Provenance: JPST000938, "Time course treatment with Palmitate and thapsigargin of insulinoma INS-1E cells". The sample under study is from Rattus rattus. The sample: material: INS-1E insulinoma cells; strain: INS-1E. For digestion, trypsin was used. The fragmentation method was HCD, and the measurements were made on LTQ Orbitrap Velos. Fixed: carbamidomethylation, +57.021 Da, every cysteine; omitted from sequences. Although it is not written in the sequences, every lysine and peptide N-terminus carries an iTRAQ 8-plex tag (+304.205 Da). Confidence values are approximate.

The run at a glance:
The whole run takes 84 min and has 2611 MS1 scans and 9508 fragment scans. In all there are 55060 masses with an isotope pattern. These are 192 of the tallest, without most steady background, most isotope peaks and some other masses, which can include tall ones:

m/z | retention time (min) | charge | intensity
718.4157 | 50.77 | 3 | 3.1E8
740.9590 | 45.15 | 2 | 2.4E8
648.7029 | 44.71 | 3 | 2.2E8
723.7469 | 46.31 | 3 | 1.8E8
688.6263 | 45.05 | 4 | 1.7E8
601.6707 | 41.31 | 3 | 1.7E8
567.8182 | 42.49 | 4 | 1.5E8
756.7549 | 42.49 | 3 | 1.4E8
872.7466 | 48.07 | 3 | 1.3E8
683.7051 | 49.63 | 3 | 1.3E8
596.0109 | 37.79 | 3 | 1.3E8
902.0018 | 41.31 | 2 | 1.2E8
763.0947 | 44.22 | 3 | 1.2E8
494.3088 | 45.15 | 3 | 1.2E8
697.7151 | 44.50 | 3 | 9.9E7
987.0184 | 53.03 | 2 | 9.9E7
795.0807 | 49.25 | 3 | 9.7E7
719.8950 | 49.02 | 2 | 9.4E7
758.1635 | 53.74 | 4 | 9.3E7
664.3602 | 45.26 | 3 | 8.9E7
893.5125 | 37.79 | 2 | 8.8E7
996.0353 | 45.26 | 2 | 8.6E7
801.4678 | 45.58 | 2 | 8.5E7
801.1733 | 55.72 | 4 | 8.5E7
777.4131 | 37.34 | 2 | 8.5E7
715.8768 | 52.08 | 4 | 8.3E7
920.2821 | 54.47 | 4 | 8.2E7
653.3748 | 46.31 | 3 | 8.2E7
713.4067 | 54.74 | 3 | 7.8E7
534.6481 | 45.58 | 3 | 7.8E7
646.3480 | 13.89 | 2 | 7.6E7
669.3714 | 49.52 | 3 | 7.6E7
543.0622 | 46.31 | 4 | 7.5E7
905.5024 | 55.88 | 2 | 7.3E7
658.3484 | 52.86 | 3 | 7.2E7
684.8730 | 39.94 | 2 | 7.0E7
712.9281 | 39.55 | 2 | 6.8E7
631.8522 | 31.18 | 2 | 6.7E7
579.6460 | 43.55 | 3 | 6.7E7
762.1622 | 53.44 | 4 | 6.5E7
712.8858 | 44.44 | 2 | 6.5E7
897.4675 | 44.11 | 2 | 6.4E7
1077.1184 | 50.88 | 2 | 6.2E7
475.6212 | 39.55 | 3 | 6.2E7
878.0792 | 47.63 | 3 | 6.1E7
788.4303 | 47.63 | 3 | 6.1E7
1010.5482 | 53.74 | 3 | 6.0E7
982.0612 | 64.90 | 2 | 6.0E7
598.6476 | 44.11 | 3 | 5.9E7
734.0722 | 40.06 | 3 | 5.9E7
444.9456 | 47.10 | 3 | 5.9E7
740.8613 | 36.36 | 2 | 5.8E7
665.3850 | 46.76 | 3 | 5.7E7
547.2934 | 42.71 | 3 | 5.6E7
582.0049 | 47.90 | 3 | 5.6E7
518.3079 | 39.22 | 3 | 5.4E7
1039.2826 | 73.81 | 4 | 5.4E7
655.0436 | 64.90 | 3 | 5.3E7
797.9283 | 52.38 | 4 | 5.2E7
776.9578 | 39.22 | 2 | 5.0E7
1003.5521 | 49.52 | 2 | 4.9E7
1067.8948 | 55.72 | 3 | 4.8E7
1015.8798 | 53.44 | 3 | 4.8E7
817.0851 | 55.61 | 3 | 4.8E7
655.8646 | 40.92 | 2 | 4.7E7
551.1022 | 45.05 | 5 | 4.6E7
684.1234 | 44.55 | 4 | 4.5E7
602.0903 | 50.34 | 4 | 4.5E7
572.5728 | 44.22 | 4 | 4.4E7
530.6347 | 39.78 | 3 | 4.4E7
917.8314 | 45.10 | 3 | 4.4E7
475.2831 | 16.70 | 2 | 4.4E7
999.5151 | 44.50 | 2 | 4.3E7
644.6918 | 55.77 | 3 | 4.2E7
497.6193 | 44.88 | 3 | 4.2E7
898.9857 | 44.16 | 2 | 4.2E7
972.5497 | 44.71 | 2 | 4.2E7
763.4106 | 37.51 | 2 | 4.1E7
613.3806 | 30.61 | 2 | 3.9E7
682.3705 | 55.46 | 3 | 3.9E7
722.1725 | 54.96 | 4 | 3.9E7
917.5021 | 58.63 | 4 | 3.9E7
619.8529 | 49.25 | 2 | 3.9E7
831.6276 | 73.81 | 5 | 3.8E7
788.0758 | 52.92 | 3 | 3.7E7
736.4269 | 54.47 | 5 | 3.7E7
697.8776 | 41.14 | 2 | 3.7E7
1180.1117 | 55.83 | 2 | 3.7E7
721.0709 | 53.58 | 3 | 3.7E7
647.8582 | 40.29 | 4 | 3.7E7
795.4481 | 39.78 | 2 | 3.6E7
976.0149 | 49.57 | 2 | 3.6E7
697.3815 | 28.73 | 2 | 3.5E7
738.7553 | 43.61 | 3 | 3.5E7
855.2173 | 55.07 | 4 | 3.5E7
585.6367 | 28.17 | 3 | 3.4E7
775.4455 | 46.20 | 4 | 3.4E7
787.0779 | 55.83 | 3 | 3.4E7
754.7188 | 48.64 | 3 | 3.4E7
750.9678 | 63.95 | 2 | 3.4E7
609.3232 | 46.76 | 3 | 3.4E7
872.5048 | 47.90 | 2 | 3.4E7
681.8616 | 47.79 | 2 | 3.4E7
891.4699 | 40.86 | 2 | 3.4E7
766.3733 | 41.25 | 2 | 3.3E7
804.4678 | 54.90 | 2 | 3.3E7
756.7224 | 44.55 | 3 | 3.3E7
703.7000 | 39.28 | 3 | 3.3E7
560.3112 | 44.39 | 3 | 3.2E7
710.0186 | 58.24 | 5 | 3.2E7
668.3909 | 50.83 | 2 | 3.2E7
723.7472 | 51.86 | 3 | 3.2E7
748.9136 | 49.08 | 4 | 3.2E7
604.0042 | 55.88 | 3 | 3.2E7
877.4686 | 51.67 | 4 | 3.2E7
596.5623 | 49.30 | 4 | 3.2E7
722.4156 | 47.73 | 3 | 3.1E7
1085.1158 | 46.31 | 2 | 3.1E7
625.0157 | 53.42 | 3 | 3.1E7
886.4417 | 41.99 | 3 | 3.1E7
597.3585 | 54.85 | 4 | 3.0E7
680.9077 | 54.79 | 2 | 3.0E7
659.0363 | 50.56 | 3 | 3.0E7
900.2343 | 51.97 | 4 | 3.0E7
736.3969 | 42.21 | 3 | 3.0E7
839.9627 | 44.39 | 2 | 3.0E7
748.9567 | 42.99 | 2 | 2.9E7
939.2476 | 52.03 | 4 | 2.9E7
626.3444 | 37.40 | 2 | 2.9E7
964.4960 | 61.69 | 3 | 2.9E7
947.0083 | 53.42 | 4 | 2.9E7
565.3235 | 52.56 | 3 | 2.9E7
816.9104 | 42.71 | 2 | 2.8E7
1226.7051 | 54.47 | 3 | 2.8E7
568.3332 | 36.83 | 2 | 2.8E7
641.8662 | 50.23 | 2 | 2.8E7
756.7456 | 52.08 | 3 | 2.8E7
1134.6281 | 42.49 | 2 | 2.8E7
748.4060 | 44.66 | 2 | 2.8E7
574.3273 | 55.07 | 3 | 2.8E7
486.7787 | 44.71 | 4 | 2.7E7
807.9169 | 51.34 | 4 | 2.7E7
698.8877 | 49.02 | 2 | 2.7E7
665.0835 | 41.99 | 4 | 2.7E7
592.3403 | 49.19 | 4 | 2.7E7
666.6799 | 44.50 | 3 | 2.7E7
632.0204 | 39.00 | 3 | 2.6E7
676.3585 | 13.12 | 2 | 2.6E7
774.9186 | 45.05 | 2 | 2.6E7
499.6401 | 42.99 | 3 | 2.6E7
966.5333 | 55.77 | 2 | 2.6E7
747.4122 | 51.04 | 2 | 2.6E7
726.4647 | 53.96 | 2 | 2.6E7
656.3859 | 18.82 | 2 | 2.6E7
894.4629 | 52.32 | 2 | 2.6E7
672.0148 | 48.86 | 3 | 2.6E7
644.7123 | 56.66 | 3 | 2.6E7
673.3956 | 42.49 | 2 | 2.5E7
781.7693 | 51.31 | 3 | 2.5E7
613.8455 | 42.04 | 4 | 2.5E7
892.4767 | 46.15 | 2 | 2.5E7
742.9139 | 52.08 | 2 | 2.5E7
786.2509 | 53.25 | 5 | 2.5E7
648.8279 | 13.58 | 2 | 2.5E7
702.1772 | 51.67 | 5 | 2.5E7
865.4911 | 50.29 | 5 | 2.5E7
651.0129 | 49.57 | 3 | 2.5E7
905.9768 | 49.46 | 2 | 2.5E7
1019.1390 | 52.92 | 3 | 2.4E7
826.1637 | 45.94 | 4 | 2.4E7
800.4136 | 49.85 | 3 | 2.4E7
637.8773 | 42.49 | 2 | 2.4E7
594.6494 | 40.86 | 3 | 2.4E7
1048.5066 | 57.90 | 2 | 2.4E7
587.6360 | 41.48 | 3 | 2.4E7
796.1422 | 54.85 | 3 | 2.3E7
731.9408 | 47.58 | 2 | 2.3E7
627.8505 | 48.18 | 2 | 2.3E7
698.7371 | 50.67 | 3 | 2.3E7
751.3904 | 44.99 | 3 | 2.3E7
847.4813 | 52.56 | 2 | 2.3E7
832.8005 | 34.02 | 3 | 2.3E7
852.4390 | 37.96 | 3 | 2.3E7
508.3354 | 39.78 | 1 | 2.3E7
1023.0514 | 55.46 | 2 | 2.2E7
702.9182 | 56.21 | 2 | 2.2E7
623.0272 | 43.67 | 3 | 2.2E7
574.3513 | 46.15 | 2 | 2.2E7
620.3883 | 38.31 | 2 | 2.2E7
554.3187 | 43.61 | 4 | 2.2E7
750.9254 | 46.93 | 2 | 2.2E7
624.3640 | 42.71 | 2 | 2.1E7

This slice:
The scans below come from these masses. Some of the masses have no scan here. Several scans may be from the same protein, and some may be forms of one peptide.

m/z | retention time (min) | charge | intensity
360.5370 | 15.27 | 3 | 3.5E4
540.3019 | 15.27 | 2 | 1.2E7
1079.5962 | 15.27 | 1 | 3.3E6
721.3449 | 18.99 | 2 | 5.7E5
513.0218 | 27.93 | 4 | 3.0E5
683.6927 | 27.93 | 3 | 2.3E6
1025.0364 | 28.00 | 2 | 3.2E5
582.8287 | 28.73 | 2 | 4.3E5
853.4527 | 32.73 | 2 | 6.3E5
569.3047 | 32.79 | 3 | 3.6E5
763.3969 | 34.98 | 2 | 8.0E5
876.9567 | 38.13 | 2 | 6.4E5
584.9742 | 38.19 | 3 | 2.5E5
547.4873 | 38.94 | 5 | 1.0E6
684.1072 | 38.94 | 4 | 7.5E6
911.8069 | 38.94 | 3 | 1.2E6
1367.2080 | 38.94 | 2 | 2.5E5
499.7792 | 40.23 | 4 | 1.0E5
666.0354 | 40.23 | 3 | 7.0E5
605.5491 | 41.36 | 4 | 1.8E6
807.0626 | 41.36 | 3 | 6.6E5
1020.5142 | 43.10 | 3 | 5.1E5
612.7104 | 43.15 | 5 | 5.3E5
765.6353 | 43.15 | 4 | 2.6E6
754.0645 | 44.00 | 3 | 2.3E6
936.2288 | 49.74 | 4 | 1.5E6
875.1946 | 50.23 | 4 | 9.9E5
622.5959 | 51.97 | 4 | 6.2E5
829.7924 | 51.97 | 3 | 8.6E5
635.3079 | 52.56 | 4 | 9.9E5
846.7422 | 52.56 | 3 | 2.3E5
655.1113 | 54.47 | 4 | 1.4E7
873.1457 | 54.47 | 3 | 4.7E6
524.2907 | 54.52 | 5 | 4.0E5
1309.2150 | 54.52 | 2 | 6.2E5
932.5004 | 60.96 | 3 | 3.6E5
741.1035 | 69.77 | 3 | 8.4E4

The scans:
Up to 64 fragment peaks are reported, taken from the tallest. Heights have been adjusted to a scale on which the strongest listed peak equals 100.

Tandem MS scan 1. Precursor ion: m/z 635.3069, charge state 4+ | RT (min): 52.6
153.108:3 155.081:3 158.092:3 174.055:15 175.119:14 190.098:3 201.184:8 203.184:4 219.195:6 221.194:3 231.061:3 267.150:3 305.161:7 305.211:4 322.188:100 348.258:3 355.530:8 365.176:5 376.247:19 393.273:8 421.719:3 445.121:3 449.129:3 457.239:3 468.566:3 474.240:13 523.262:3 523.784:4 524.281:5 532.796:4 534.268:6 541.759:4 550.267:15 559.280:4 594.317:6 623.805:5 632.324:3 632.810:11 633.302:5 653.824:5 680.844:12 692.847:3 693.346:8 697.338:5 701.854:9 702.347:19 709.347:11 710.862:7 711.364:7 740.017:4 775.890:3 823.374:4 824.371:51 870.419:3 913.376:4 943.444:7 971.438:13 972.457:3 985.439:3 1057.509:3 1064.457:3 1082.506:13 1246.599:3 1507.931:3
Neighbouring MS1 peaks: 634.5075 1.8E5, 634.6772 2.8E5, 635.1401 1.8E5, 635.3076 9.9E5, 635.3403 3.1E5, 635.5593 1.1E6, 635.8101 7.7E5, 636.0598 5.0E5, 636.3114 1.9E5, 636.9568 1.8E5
Peak identities: 155.081 -> int. PG; 158.092 -> y1-NH3; 175.119 -> y1; 231.061 -> int. DD; 305.161 -> y2-NH3; 305.211 -> tag ion; 322.188 -> y2; 348.258 -> a1; 355.530 -> y8+++; 376.247 -> b1; 449.129 -> int. W[+31.9898]DD; 474.240 -> y12+++; 523.262 -> y13+++; 523.784 -> y8-H2O++; 524.281 -> y8-NH3++; 532.796 -> y8++; 534.268 -> y4; 594.317 -> b2; 653.824 -> y11-NH3++; 701.854 -> y12-H2O++; 702.347 -> y12-NH3++; 709.347 -> b3; 710.862 -> y12++; 711.364 -> y12++ iso1; 775.890 -> y13-NH3++; 824.371 -> b4; 943.444 -> a5; 971.438 -> b5; 972.457 -> b5 iso1
First choice: AW[+31.9898]DDFFPGSDRFARPDFR (confidence 90%)

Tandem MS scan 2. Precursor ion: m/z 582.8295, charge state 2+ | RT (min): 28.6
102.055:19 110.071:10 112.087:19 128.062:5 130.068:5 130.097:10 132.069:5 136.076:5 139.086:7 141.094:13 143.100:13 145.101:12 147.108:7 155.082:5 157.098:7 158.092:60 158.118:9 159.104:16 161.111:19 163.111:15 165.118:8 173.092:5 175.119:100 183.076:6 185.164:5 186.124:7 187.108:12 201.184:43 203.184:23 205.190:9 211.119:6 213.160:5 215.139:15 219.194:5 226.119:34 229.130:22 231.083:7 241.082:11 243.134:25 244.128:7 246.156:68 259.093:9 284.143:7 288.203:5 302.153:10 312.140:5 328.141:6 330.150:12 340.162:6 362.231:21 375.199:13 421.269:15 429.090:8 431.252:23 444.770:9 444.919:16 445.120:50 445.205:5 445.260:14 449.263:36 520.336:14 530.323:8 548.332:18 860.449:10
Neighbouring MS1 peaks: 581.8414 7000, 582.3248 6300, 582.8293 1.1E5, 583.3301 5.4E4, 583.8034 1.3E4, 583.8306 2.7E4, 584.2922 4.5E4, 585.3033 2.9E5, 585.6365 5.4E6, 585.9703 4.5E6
Peak identities: 102.055 -> Imm-E; 112.087 -> Imm-R-NH3; 158.092 -> y1-NH3; 175.119 -> y1; 229.130 -> y2-NH3; 246.156 -> y2; 362.231 -> b1; 375.199 -> y3; 421.269 -> a2; 431.252 -> b2-H2O; 449.263 -> b2; 520.336 -> a3; 530.323 -> b3-H2O; 548.332 -> b3
First choice: GSVLEEAR (confidence 99%)

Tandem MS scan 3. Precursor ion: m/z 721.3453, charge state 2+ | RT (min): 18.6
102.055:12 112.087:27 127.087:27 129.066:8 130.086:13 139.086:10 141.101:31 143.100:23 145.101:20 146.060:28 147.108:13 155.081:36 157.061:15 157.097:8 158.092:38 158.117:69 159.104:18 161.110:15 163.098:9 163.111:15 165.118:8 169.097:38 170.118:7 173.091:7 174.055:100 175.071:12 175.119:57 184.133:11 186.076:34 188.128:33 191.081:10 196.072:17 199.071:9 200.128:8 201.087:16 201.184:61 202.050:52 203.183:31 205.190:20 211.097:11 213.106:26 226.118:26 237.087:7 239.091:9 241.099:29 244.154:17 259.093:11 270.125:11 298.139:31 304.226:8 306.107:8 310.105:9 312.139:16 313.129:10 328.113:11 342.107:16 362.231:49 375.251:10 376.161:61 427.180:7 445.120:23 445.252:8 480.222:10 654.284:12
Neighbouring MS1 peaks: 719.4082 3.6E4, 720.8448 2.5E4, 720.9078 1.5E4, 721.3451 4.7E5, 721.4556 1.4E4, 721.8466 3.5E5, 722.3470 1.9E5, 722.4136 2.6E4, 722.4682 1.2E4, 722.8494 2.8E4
Peak identities: 102.055 -> Imm-E; 112.087 -> Imm-R-NH3; 158.092 -> y1-NH3; 175.119 -> y1; 362.231 -> b1; 376.161 -> y2-NH3; 480.222 -> y3; 654.284 -> y5
First choice: GPAEESSSW[+31.9898]R (confidence 40%); alternatively anything else (confidence 60%)

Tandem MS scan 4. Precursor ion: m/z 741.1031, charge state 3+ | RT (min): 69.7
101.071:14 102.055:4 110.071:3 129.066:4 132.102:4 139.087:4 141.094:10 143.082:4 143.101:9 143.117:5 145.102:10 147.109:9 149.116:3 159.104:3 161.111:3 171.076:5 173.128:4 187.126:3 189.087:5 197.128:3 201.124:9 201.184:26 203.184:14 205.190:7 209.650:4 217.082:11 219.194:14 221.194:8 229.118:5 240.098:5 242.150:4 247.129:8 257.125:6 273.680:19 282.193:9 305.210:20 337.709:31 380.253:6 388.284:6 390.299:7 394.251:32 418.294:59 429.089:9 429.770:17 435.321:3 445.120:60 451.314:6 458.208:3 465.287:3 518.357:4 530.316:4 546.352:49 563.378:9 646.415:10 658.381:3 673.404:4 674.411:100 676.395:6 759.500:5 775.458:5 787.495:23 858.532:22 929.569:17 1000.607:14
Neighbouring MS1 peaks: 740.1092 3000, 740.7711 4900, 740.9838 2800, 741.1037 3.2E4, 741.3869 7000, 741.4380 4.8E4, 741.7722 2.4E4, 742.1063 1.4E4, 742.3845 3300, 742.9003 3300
Peak identities: 101.071 -> Imm-Q; 102.055 -> Imm-E; 132.102 -> y1; 143.082 -> int. AA; 173.128 -> int. VT-CO; 189.087 -> int. TD-CO; 201.124 -> int. VT; 217.082 -> int. TD; 229.118 -> y2-H2O; 242.150 -> int. QI; 247.129 -> y2; 257.125 -> int. QQ; 305.210 -> tag ion; 390.299 -> a1; 418.294 -> b1; 518.357 -> a2; 546.352 -> b2; 646.415 -> a3; 658.381 -> int. ENK-H2O; 674.411 -> b3; 676.395 -> int. ENK; 759.500 -> a4; 775.458 -> int. VENK; 787.495 -> b4; 858.532 -> b5; 929.569 -> b6; 1000.607 -> b7
First choice: LQQIAAAVENKVTDL (confidence 99%)

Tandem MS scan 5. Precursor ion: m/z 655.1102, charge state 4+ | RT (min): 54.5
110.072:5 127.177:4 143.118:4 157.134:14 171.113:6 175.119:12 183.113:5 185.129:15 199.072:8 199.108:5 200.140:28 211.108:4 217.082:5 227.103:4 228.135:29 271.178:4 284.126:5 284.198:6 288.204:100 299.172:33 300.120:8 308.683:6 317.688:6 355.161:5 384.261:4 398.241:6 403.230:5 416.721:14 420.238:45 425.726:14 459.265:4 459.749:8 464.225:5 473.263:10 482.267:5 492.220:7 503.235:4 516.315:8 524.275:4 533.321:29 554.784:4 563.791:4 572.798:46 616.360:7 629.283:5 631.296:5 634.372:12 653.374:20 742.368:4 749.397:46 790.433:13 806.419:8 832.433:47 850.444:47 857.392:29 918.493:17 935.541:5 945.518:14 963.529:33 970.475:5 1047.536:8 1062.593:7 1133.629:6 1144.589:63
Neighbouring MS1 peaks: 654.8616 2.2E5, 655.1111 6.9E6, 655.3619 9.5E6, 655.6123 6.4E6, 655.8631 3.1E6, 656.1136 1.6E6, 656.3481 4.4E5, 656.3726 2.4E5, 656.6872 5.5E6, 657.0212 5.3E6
Peak identities: 110.072 -> Imm-H; 143.118 -> int. VA-CO; 157.134 -> int. AI-CO; 171.113 -> int. VA; 175.119 -> y1; 185.129 -> int. AI; 199.072 -> int. TD-H2O; 199.108 -> int. PE-CO; 200.140 -> int. IN-CO; 217.082 -> int. TD; 227.103 -> int. PE; 228.135 -> int. IN; 271.178 -> y2-NH3; 284.126 -> int. PEG; 284.198 -> int. LVA; 288.204 -> y2; 299.172 -> int. AIN; 355.161 -> int. PEGA; 398.241 -> int. VAIN; 403.230 -> y3; 420.238 -> b1; 459.749 -> y8++; 492.220 -> int. PEGAH; 503.235 -> int. HHLD; 516.315 -> y4; 524.275 -> y9++; 533.321 -> b2; 563.791 -> y10-H2O++; 572.798 -> y10++; 616.360 -> b3-H2O; 629.283 -> int. PEGAHH; 634.372 -> b3; 653.374 -> y5; 749.397 -> b4; 790.433 -> y6; 832.433 -> b5-H2O; 850.444 -> b5; 918.493 -> y8; 935.541 -> a6; 945.518 -> b6-H2O; 963.529 -> b6; 1047.536 -> y9; 1062.593 -> b7; 1133.629 -> b8; 1144.589 -> y10
First choice: DITDTLVAINIPEGAHHLDLR (confidence 99%)

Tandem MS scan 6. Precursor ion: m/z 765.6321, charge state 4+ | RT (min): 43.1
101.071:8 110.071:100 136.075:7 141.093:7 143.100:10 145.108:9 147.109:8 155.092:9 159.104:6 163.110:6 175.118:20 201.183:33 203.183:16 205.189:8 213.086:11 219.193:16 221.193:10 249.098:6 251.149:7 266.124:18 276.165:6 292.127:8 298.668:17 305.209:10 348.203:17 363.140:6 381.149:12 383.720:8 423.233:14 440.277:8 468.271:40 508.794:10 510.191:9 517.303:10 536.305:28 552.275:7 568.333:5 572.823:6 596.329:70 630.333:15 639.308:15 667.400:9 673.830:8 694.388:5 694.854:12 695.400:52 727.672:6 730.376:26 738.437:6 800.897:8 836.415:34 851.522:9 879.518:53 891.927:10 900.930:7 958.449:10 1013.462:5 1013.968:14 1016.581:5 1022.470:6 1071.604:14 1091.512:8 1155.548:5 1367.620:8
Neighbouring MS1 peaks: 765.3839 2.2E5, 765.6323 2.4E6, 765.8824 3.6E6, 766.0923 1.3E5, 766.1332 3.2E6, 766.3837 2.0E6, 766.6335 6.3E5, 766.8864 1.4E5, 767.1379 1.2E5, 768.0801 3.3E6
Peak identities: 101.071 -> Imm-Q; 110.071 -> Imm-H; 136.075 -> Imm-Y; 175.118 -> y1; 213.086 -> int. PD; 251.149 -> int. IH; 266.124 -> int. HQ; 276.165 -> y2; 305.209 -> tag ion; 381.149 -> int. HQD; 423.233 -> y3; 440.277 -> a1; 468.271 -> b1; 508.794 -> b6++; 510.191 -> int. HQDE; 536.305 -> y6++; 552.275 -> y4; 568.333 -> a2; 572.823 -> b7++; 596.329 -> b2; 630.333 -> b8++; 639.308 -> y5; 667.400 -> a3; 673.830 -> y8++; 694.854 -> b9++; 695.400 -> b3; 727.672 -> y15+++; 730.376 -> y9++; 800.897 -> b11++; 836.415 -> y11++; 851.522 -> a5; 879.518 -> b5; 891.927 -> y12-H2O++; 900.930 -> y12++; 958.449 -> y13++; 1013.462 -> y14-H2O++; 1013.968 -> y14-NH3++; 1016.581 -> b6; 1022.470 -> y14++; 1071.604 -> y6
First choice: YQVAIHQDEPDICDKSEFTR (confidence 90%)

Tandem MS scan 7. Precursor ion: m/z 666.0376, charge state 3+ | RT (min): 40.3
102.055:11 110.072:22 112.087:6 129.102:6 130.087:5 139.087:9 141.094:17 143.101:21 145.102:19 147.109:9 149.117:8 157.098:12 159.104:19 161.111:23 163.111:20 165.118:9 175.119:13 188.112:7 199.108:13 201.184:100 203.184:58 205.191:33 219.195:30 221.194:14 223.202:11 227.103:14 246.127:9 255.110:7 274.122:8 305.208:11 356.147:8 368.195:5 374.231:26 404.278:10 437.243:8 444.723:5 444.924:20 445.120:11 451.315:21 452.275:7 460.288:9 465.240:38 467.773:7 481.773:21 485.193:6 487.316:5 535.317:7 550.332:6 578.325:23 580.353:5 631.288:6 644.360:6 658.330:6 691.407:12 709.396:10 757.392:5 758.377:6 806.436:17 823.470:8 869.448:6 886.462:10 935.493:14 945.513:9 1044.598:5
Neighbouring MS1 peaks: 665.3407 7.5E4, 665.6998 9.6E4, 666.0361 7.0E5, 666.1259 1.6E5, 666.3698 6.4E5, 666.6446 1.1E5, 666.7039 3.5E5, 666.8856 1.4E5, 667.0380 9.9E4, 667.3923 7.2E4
Peak identities: 102.055 -> Imm-E; 112.087 -> Imm-R-NH3; 305.208 -> tag ion; 356.147 -> int. PEE; 437.243 -> a1; 451.315 -> y1; 465.240 -> b1; 481.773 -> b5++; 485.193 -> int. PEEE; 550.332 -> a2; 578.325 -> b2; 580.353 -> y2; 644.360 -> b8++; 691.407 -> b3; 709.396 -> y3; 806.436 -> b4; 935.493 -> y5; 945.513 -> b5-NH3
First choice: CLLDRVPEEEK (confidence 99%)

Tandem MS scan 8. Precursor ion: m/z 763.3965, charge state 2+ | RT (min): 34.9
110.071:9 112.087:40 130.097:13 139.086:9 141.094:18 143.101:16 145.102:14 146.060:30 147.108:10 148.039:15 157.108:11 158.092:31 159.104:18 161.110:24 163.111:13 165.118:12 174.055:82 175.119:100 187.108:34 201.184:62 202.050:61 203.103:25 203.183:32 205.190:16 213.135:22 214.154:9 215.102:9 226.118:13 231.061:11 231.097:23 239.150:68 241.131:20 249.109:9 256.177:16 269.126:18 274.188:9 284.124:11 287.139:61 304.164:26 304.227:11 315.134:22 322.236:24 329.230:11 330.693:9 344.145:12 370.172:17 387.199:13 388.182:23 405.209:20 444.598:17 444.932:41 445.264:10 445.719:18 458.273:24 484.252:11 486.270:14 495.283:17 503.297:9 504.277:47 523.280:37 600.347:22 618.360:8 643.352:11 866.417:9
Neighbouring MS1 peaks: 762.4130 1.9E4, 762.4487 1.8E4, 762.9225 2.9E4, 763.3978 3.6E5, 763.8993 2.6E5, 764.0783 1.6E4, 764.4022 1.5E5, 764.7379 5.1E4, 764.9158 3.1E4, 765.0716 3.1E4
Peak identities: none
First choice: no peptide assigned

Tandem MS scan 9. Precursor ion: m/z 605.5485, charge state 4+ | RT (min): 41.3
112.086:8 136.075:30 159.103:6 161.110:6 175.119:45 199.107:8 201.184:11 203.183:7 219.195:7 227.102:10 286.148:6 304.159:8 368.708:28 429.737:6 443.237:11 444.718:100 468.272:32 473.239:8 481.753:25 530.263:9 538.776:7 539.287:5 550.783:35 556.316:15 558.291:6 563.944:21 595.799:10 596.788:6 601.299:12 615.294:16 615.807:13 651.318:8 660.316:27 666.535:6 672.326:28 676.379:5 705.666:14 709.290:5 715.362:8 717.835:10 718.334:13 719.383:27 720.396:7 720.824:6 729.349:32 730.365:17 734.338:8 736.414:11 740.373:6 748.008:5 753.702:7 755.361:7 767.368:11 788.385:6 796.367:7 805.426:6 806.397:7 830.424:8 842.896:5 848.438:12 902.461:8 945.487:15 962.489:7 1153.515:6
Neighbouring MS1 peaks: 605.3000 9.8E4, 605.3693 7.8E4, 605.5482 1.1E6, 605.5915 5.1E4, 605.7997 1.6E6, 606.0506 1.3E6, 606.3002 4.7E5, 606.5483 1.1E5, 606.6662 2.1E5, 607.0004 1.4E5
Peak identities: 112.086 -> Imm-R-NH3; 136.075 -> Imm-Y; 175.119 -> y1; 199.107 -> int. PE-CO; 227.102 -> int. PE; 286.148 -> y2-H2O; 304.159 -> y2; 368.708 -> y5++; 443.237 -> y3-NH3; 468.272 -> b1; 473.239 -> y7-NH3++; 481.753 -> y7++; 530.263 -> y8-NH3++; 538.776 -> y8++; 550.783 -> b6++; 556.316 -> y4-NH3; 563.944 -> y13+++; 595.799 -> y9++; 601.299 -> precursor-NH3++++; 615.294 -> b7++; 651.318 -> y15+++; 660.316 -> y10++; 672.326 -> b8++; 717.835 -> y11++; 718.334 -> y11++ iso1; 719.383 -> y5-NH3; 720.396 -> y5-NH3 iso1; 720.824 -> b9-NH3++; 729.349 -> b9++; 730.365 -> b3; 736.414 -> y5; 767.368 -> y12++; 788.385 -> int. PEYLRE; 945.487 -> y7-NH3; 962.489 -> y7
First choice: YFDRVDENNPEYLRER (confidence 90%)

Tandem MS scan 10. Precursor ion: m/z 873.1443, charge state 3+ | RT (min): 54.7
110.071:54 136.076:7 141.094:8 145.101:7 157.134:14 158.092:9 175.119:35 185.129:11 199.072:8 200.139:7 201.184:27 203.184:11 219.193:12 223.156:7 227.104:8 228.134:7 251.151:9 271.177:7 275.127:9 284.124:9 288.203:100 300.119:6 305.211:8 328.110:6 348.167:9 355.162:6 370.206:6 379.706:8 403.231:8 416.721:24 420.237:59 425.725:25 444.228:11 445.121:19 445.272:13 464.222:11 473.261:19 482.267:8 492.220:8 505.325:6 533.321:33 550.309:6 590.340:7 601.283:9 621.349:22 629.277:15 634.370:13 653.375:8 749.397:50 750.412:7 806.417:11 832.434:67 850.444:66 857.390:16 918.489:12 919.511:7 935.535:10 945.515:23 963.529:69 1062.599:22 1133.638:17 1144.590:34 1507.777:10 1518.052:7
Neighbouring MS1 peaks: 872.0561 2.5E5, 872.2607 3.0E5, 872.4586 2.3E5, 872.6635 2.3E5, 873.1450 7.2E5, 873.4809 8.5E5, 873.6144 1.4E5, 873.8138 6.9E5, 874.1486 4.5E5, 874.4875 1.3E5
The same neutral mass as scan 5, in a different charge state and at about the same time. Recurring here: that scan's b7, b8, y1, y2, y3, y5, y8 and y10.
Peak identities: 110.071 -> Imm-H; 157.134 -> int. AI-CO; 158.092 -> y1-NH3; 175.119 -> y1; 185.129 -> int. AI; 200.139 -> int. IN-CO; 223.156 -> int. HL-CO; 227.104 -> int. PE; 228.134 -> int. IN; 251.151 -> int. HL; 271.177 -> y2-NH3; 275.127 -> int. HH; 284.124 -> int. PEG; 288.203 -> y2; 305.211 -> tag ion; 355.162 -> int. PEGA; 403.231 -> y3; 420.237 -> b1; 492.220 -> int. PEGAH; 505.325 -> a2; 533.321 -> b2; 629.277 -> int. PEGAHH; 634.370 -> b3; 653.375 -> y5; 749.397 -> b4; 750.412 -> b4 iso1; 832.434 -> b5-H2O; 850.444 -> b5; 918.489 -> y8; 935.535 -> a6; 945.515 -> b6-H2O; 963.529 -> b6; 1062.599 -> b7; 1133.638 -> b8; 1144.590 -> y10
First choice: DITDTLVAINIPEGAHHLDLR (confidence 99%)

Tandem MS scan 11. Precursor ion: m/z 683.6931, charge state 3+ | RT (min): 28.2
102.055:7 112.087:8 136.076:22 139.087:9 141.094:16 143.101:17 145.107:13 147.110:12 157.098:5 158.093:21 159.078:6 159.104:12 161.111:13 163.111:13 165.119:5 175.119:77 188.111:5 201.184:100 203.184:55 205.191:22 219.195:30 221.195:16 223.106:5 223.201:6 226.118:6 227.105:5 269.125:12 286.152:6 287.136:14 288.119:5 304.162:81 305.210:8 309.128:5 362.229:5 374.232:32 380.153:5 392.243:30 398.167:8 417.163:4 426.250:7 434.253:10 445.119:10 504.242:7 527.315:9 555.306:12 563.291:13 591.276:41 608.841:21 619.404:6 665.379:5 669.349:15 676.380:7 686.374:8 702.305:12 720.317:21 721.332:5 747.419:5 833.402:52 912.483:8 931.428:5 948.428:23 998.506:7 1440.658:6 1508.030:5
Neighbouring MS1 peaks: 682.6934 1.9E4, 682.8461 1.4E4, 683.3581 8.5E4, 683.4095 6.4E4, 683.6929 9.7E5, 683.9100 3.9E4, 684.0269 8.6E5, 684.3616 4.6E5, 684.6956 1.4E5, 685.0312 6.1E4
Peak identities: 102.055 -> Imm-E; 112.087 -> Imm-R-NH3; 136.076 -> Imm-Y; 158.093 -> y1-NH3; 159.078 -> int. SA; 175.119 -> y1; 286.152 -> y2-H2O; 287.136 -> y2-NH3; 288.119 -> int. ESA; 304.162 -> y2; 305.210 -> tag ion; 392.243 -> b1; 417.163 -> int. ESAE; 504.242 -> y4; 527.315 -> a2; 555.306 -> b2; 591.276 -> y5; 608.841 -> b5++; 665.379 -> b6++; 669.349 -> b3; 702.305 -> y6-H2O; 720.317 -> y6; 721.332 -> y6 iso1; 833.402 -> y7; 948.428 -> y8
First choice: SYNKDLESAEER (confidence 99%)

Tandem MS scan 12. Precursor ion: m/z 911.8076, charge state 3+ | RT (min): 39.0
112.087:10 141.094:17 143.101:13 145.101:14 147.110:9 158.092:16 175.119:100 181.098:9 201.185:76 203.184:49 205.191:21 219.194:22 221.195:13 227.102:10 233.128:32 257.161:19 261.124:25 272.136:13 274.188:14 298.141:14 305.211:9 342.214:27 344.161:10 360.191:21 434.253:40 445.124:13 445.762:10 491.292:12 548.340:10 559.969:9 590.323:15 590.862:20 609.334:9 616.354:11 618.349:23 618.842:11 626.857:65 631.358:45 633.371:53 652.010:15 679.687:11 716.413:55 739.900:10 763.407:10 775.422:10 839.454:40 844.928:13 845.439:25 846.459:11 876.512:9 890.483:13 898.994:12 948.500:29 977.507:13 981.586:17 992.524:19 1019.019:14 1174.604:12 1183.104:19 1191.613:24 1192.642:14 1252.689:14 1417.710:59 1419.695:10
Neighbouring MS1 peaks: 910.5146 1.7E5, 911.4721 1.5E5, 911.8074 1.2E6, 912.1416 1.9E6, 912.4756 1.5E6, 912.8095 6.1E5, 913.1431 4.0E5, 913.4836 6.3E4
Peak identities: 112.087 -> Imm-R-NH3; 158.092 -> y1-NH3; 175.119 -> y1; 257.161 -> y2-NH3; 274.188 -> y2; 298.141 -> int. PEA; 305.211 -> tag ion; 360.191 -> int. PYV; 434.253 -> b1; 491.292 -> b3++; 618.349 -> b5-NH3++; 618.842 -> b5-NH3++ iso1; 626.857 -> b5++; 633.371 -> y5; 716.413 -> y6-CH4SO; 739.900 -> b7++; 775.422 -> b8++; 839.454 -> b9++; 845.439 -> y7-CH4SO; 890.483 -> precursor-CH4SO+++; 977.507 -> b11++; 981.586 -> b3; 992.524 -> y8-CH4SO; 1191.613 -> y10-CH4SO; 1252.689 -> b5; 1417.710 -> y12-CH4SO
First choice: EKDRDPEAQFEM[+15.9949]PYVVR (confidence 99%)

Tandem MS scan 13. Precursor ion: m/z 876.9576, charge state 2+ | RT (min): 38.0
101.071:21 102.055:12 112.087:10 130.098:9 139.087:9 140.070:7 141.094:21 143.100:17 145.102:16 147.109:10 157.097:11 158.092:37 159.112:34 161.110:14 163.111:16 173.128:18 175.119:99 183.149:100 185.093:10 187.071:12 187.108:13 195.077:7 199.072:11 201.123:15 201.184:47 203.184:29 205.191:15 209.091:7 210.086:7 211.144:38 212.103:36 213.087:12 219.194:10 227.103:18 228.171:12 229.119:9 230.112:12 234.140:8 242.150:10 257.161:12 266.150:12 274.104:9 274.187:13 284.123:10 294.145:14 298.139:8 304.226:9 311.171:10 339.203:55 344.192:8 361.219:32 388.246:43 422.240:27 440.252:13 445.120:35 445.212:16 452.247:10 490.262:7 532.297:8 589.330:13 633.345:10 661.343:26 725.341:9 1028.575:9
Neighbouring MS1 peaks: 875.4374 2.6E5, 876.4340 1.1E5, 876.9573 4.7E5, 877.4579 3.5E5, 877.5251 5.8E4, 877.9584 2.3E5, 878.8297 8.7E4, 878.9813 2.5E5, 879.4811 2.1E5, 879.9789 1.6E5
Peak identities: 101.071 -> Imm-Q; 102.055 -> Imm-E; 112.087 -> Imm-R-NH3; 158.092 -> y1-NH3; 175.119 -> y1; 257.161 -> y2-NH3; 274.104 -> int. SGE; 274.187 -> y2; 284.123 -> int. GEP; 339.203 -> int. PIQ; 344.192 -> y3-NH3; 361.219 -> y3; 440.252 -> int. PIQT; 452.247 -> b1; 490.262 -> y4; 532.297 -> b3-CH4SO; 589.330 -> y5; 661.343 -> b4-CH4SO; 725.341 -> b4; 1028.575 -> y9
First choice: M[+15.9949]SGEPIQTVESVR (confidence 99%)

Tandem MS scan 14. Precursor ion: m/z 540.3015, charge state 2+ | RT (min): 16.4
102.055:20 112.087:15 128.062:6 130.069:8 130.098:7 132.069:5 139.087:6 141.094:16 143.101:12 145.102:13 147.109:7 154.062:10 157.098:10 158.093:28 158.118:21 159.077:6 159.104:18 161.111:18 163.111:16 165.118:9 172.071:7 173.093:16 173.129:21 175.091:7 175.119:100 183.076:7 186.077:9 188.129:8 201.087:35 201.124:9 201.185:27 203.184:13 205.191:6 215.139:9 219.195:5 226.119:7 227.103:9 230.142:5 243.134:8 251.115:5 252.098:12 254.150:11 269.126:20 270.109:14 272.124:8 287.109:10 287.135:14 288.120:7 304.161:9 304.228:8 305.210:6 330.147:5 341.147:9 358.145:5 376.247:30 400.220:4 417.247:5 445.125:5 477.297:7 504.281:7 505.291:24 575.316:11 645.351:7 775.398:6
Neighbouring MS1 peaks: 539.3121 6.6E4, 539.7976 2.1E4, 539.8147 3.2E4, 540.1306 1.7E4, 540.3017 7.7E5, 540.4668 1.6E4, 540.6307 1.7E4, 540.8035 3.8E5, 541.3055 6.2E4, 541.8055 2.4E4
Peak identities: 102.055 -> Imm-E; 112.087 -> Imm-R-NH3; 158.093 -> y1-NH3; 175.119 -> y1; 270.109 -> int. EAS-H2O; 287.135 -> y2-NH3; 288.120 -> int. EAS; 304.161 -> y2; 305.210 -> tag ion; 376.247 -> b1; 400.220 -> y3-NH3; 417.247 -> y3; 477.297 -> a2; 504.281 -> y4; 505.291 -> b2; 575.316 -> y5; 645.351 -> b4-H2O
First choice: AEASLER (confidence 99%)

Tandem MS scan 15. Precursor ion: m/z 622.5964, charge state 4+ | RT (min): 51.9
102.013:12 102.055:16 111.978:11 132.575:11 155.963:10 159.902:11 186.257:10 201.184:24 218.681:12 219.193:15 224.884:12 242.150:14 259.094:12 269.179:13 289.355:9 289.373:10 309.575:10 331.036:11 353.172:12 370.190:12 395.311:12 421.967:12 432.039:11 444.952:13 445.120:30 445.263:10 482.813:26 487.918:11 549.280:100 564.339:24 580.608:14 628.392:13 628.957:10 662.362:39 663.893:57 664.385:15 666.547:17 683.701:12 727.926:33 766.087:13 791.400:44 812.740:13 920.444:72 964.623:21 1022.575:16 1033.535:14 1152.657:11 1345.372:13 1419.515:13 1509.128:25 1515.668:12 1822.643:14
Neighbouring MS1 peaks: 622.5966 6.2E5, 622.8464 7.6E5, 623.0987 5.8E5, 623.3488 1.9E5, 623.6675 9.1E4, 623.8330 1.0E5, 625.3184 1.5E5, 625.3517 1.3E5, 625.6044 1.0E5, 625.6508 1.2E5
Peak identities: 102.055 -> Imm-E; 242.150 -> int. LQ; 259.094 -> int. EE; 482.813 -> y5++; 549.280 -> b2; 564.339 -> y6++; 662.362 -> b3; 663.893 -> y8++; 664.385 -> y8++ iso1; 727.926 -> y9++; 791.400 -> b4; 920.444 -> b5; 964.623 -> y5; 1033.535 -> b6
First choice: EDLEELQAQYPIRFK (confidence 99%)

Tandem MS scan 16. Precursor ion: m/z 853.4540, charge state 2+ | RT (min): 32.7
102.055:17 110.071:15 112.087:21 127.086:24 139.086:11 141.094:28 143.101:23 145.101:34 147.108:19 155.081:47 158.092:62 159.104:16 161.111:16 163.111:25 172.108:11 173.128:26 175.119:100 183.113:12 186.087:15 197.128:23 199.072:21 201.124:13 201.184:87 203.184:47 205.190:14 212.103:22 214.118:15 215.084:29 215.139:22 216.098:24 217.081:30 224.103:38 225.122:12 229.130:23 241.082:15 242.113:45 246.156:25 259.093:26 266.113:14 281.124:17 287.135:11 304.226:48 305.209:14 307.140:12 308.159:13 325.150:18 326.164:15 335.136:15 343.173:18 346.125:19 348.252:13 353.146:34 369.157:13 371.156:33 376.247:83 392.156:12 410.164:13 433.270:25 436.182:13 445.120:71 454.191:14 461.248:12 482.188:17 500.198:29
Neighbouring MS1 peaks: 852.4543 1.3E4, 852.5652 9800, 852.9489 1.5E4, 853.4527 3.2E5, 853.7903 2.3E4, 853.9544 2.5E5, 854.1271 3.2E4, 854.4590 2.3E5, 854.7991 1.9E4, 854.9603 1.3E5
Peak identities: 102.055 -> Imm-E; 112.087 -> Imm-R-NH3; 158.092 -> y1-NH3; 175.119 -> y1; 212.103 -> int. GPG; 224.103 -> int. PGS-H2O; 229.130 -> y2-NH3; 242.113 -> int. PGS; 246.156 -> y2; 287.135 -> int. TNA; 305.209 -> tag ion; 343.173 -> y3-NH3; 346.125 -> int. SEE; 348.252 -> a1; 371.156 -> int. PGSE; 376.247 -> b1; 433.270 -> b2; 461.248 -> y4; 500.198 -> int. PGSEE
First choice: AGPGSEELTVTNAR (confidence 90%)

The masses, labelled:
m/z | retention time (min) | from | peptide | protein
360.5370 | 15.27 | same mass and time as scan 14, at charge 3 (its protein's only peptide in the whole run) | AEASLER | Sae1 (rests on one peptide)
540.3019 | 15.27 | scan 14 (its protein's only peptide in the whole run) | AEASLER | Sae1 (rests on one peptide)
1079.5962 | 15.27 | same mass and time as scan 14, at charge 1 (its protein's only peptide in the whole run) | AEASLER | Sae1 (rests on one peptide)
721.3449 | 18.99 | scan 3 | GPAEESSSW[+31.9898]R (only a guess) | Eif3a, if the peptide is right
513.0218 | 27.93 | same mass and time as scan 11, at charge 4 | SYNKDLESAEER | Psmd3
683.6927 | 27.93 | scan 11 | SYNKDLESAEER | Psmd3
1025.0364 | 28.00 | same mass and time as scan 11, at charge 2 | SYNKDLESAEER | Psmd3
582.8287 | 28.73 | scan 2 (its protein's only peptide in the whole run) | GSVLEEAR | Dcaf15 (rests on one peptide)
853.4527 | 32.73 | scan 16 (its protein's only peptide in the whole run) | AGPGSEELTVTNAR | Kifc1 (rests on one peptide)
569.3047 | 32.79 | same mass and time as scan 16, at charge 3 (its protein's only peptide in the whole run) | AGPGSEELTVTNAR | Kifc1 (rests on one peptide)
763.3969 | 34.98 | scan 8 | unknown | -
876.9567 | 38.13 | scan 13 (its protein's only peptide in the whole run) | M[+15.9949]SGEPIQTVESVR | Rprd2 (rests on one peptide)
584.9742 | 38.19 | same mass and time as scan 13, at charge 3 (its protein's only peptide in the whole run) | M[+15.9949]SGEPIQTVESVR | Rprd2 (rests on one peptide)
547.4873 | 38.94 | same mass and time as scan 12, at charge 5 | EKDRDPEAQFEM[+15.9949]PYVVR | Prmt5
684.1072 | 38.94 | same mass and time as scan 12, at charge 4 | EKDRDPEAQFEM[+15.9949]PYVVR | Prmt5
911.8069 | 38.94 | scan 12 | EKDRDPEAQFEM[+15.9949]PYVVR | Prmt5
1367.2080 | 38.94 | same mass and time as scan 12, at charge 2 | EKDRDPEAQFEM[+15.9949]PYVVR | Prmt5
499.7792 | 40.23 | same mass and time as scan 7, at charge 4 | CLLDRVPEEEK | Prmt5
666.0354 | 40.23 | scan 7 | CLLDRVPEEEK | Prmt5
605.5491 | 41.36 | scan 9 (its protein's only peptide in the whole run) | YFDRVDENNPEYLRER | Add1 (rests on one peptide)
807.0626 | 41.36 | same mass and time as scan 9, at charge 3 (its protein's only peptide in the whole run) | YFDRVDENNPEYLRER | Add1 (rests on one peptide)
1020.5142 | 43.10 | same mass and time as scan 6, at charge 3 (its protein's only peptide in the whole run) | YQVAIHQDEPDICDKSEFTR | Ate1 (rests on one peptide)
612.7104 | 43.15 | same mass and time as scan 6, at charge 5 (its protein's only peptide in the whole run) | YQVAIHQDEPDICDKSEFTR | Ate1 (rests on one peptide)
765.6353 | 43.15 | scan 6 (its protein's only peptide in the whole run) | YQVAIHQDEPDICDKSEFTR | Ate1 (rests on one peptide)
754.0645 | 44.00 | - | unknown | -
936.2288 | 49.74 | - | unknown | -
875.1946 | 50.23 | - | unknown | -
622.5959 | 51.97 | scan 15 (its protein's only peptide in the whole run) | EDLEELQAQYPIRFK | Cyb5r1 (rests on one peptide)
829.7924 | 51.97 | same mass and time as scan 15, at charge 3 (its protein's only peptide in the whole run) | EDLEELQAQYPIRFK | Cyb5r1 (rests on one peptide)
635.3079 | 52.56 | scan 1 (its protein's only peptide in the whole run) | AW[+31.9898]DDFFPGSDRFARPDFR | Arl6ip5 (rests on one peptide)
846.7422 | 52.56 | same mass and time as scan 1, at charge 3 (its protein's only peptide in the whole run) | AW[+31.9898]DDFFPGSDRFARPDFR | Arl6ip5 (rests on one peptide)
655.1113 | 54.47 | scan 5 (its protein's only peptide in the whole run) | DITDTLVAINIPEGAHHLDLR | Prcp (rests on one peptide)
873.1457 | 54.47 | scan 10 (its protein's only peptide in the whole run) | DITDTLVAINIPEGAHHLDLR | Prcp (rests on one peptide)
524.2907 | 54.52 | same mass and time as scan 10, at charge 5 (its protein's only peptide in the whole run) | DITDTLVAINIPEGAHHLDLR | Prcp (rests on one peptide)
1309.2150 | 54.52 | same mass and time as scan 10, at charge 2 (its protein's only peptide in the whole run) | DITDTLVAINIPEGAHHLDLR | Prcp (rests on one peptide)
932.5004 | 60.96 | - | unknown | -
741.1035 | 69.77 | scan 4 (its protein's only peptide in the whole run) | LQQIAAAVENKVTDL | Plxnb1 (rests on one peptide)

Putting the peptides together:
- Scans 7 and 12: 2 peptides of Protein arginine N-methyltransferase 5 (Prmt5, A6KGU5, Rattus norvegicus). These scans cover residues 344-354 and 489-505 of its 637 residues.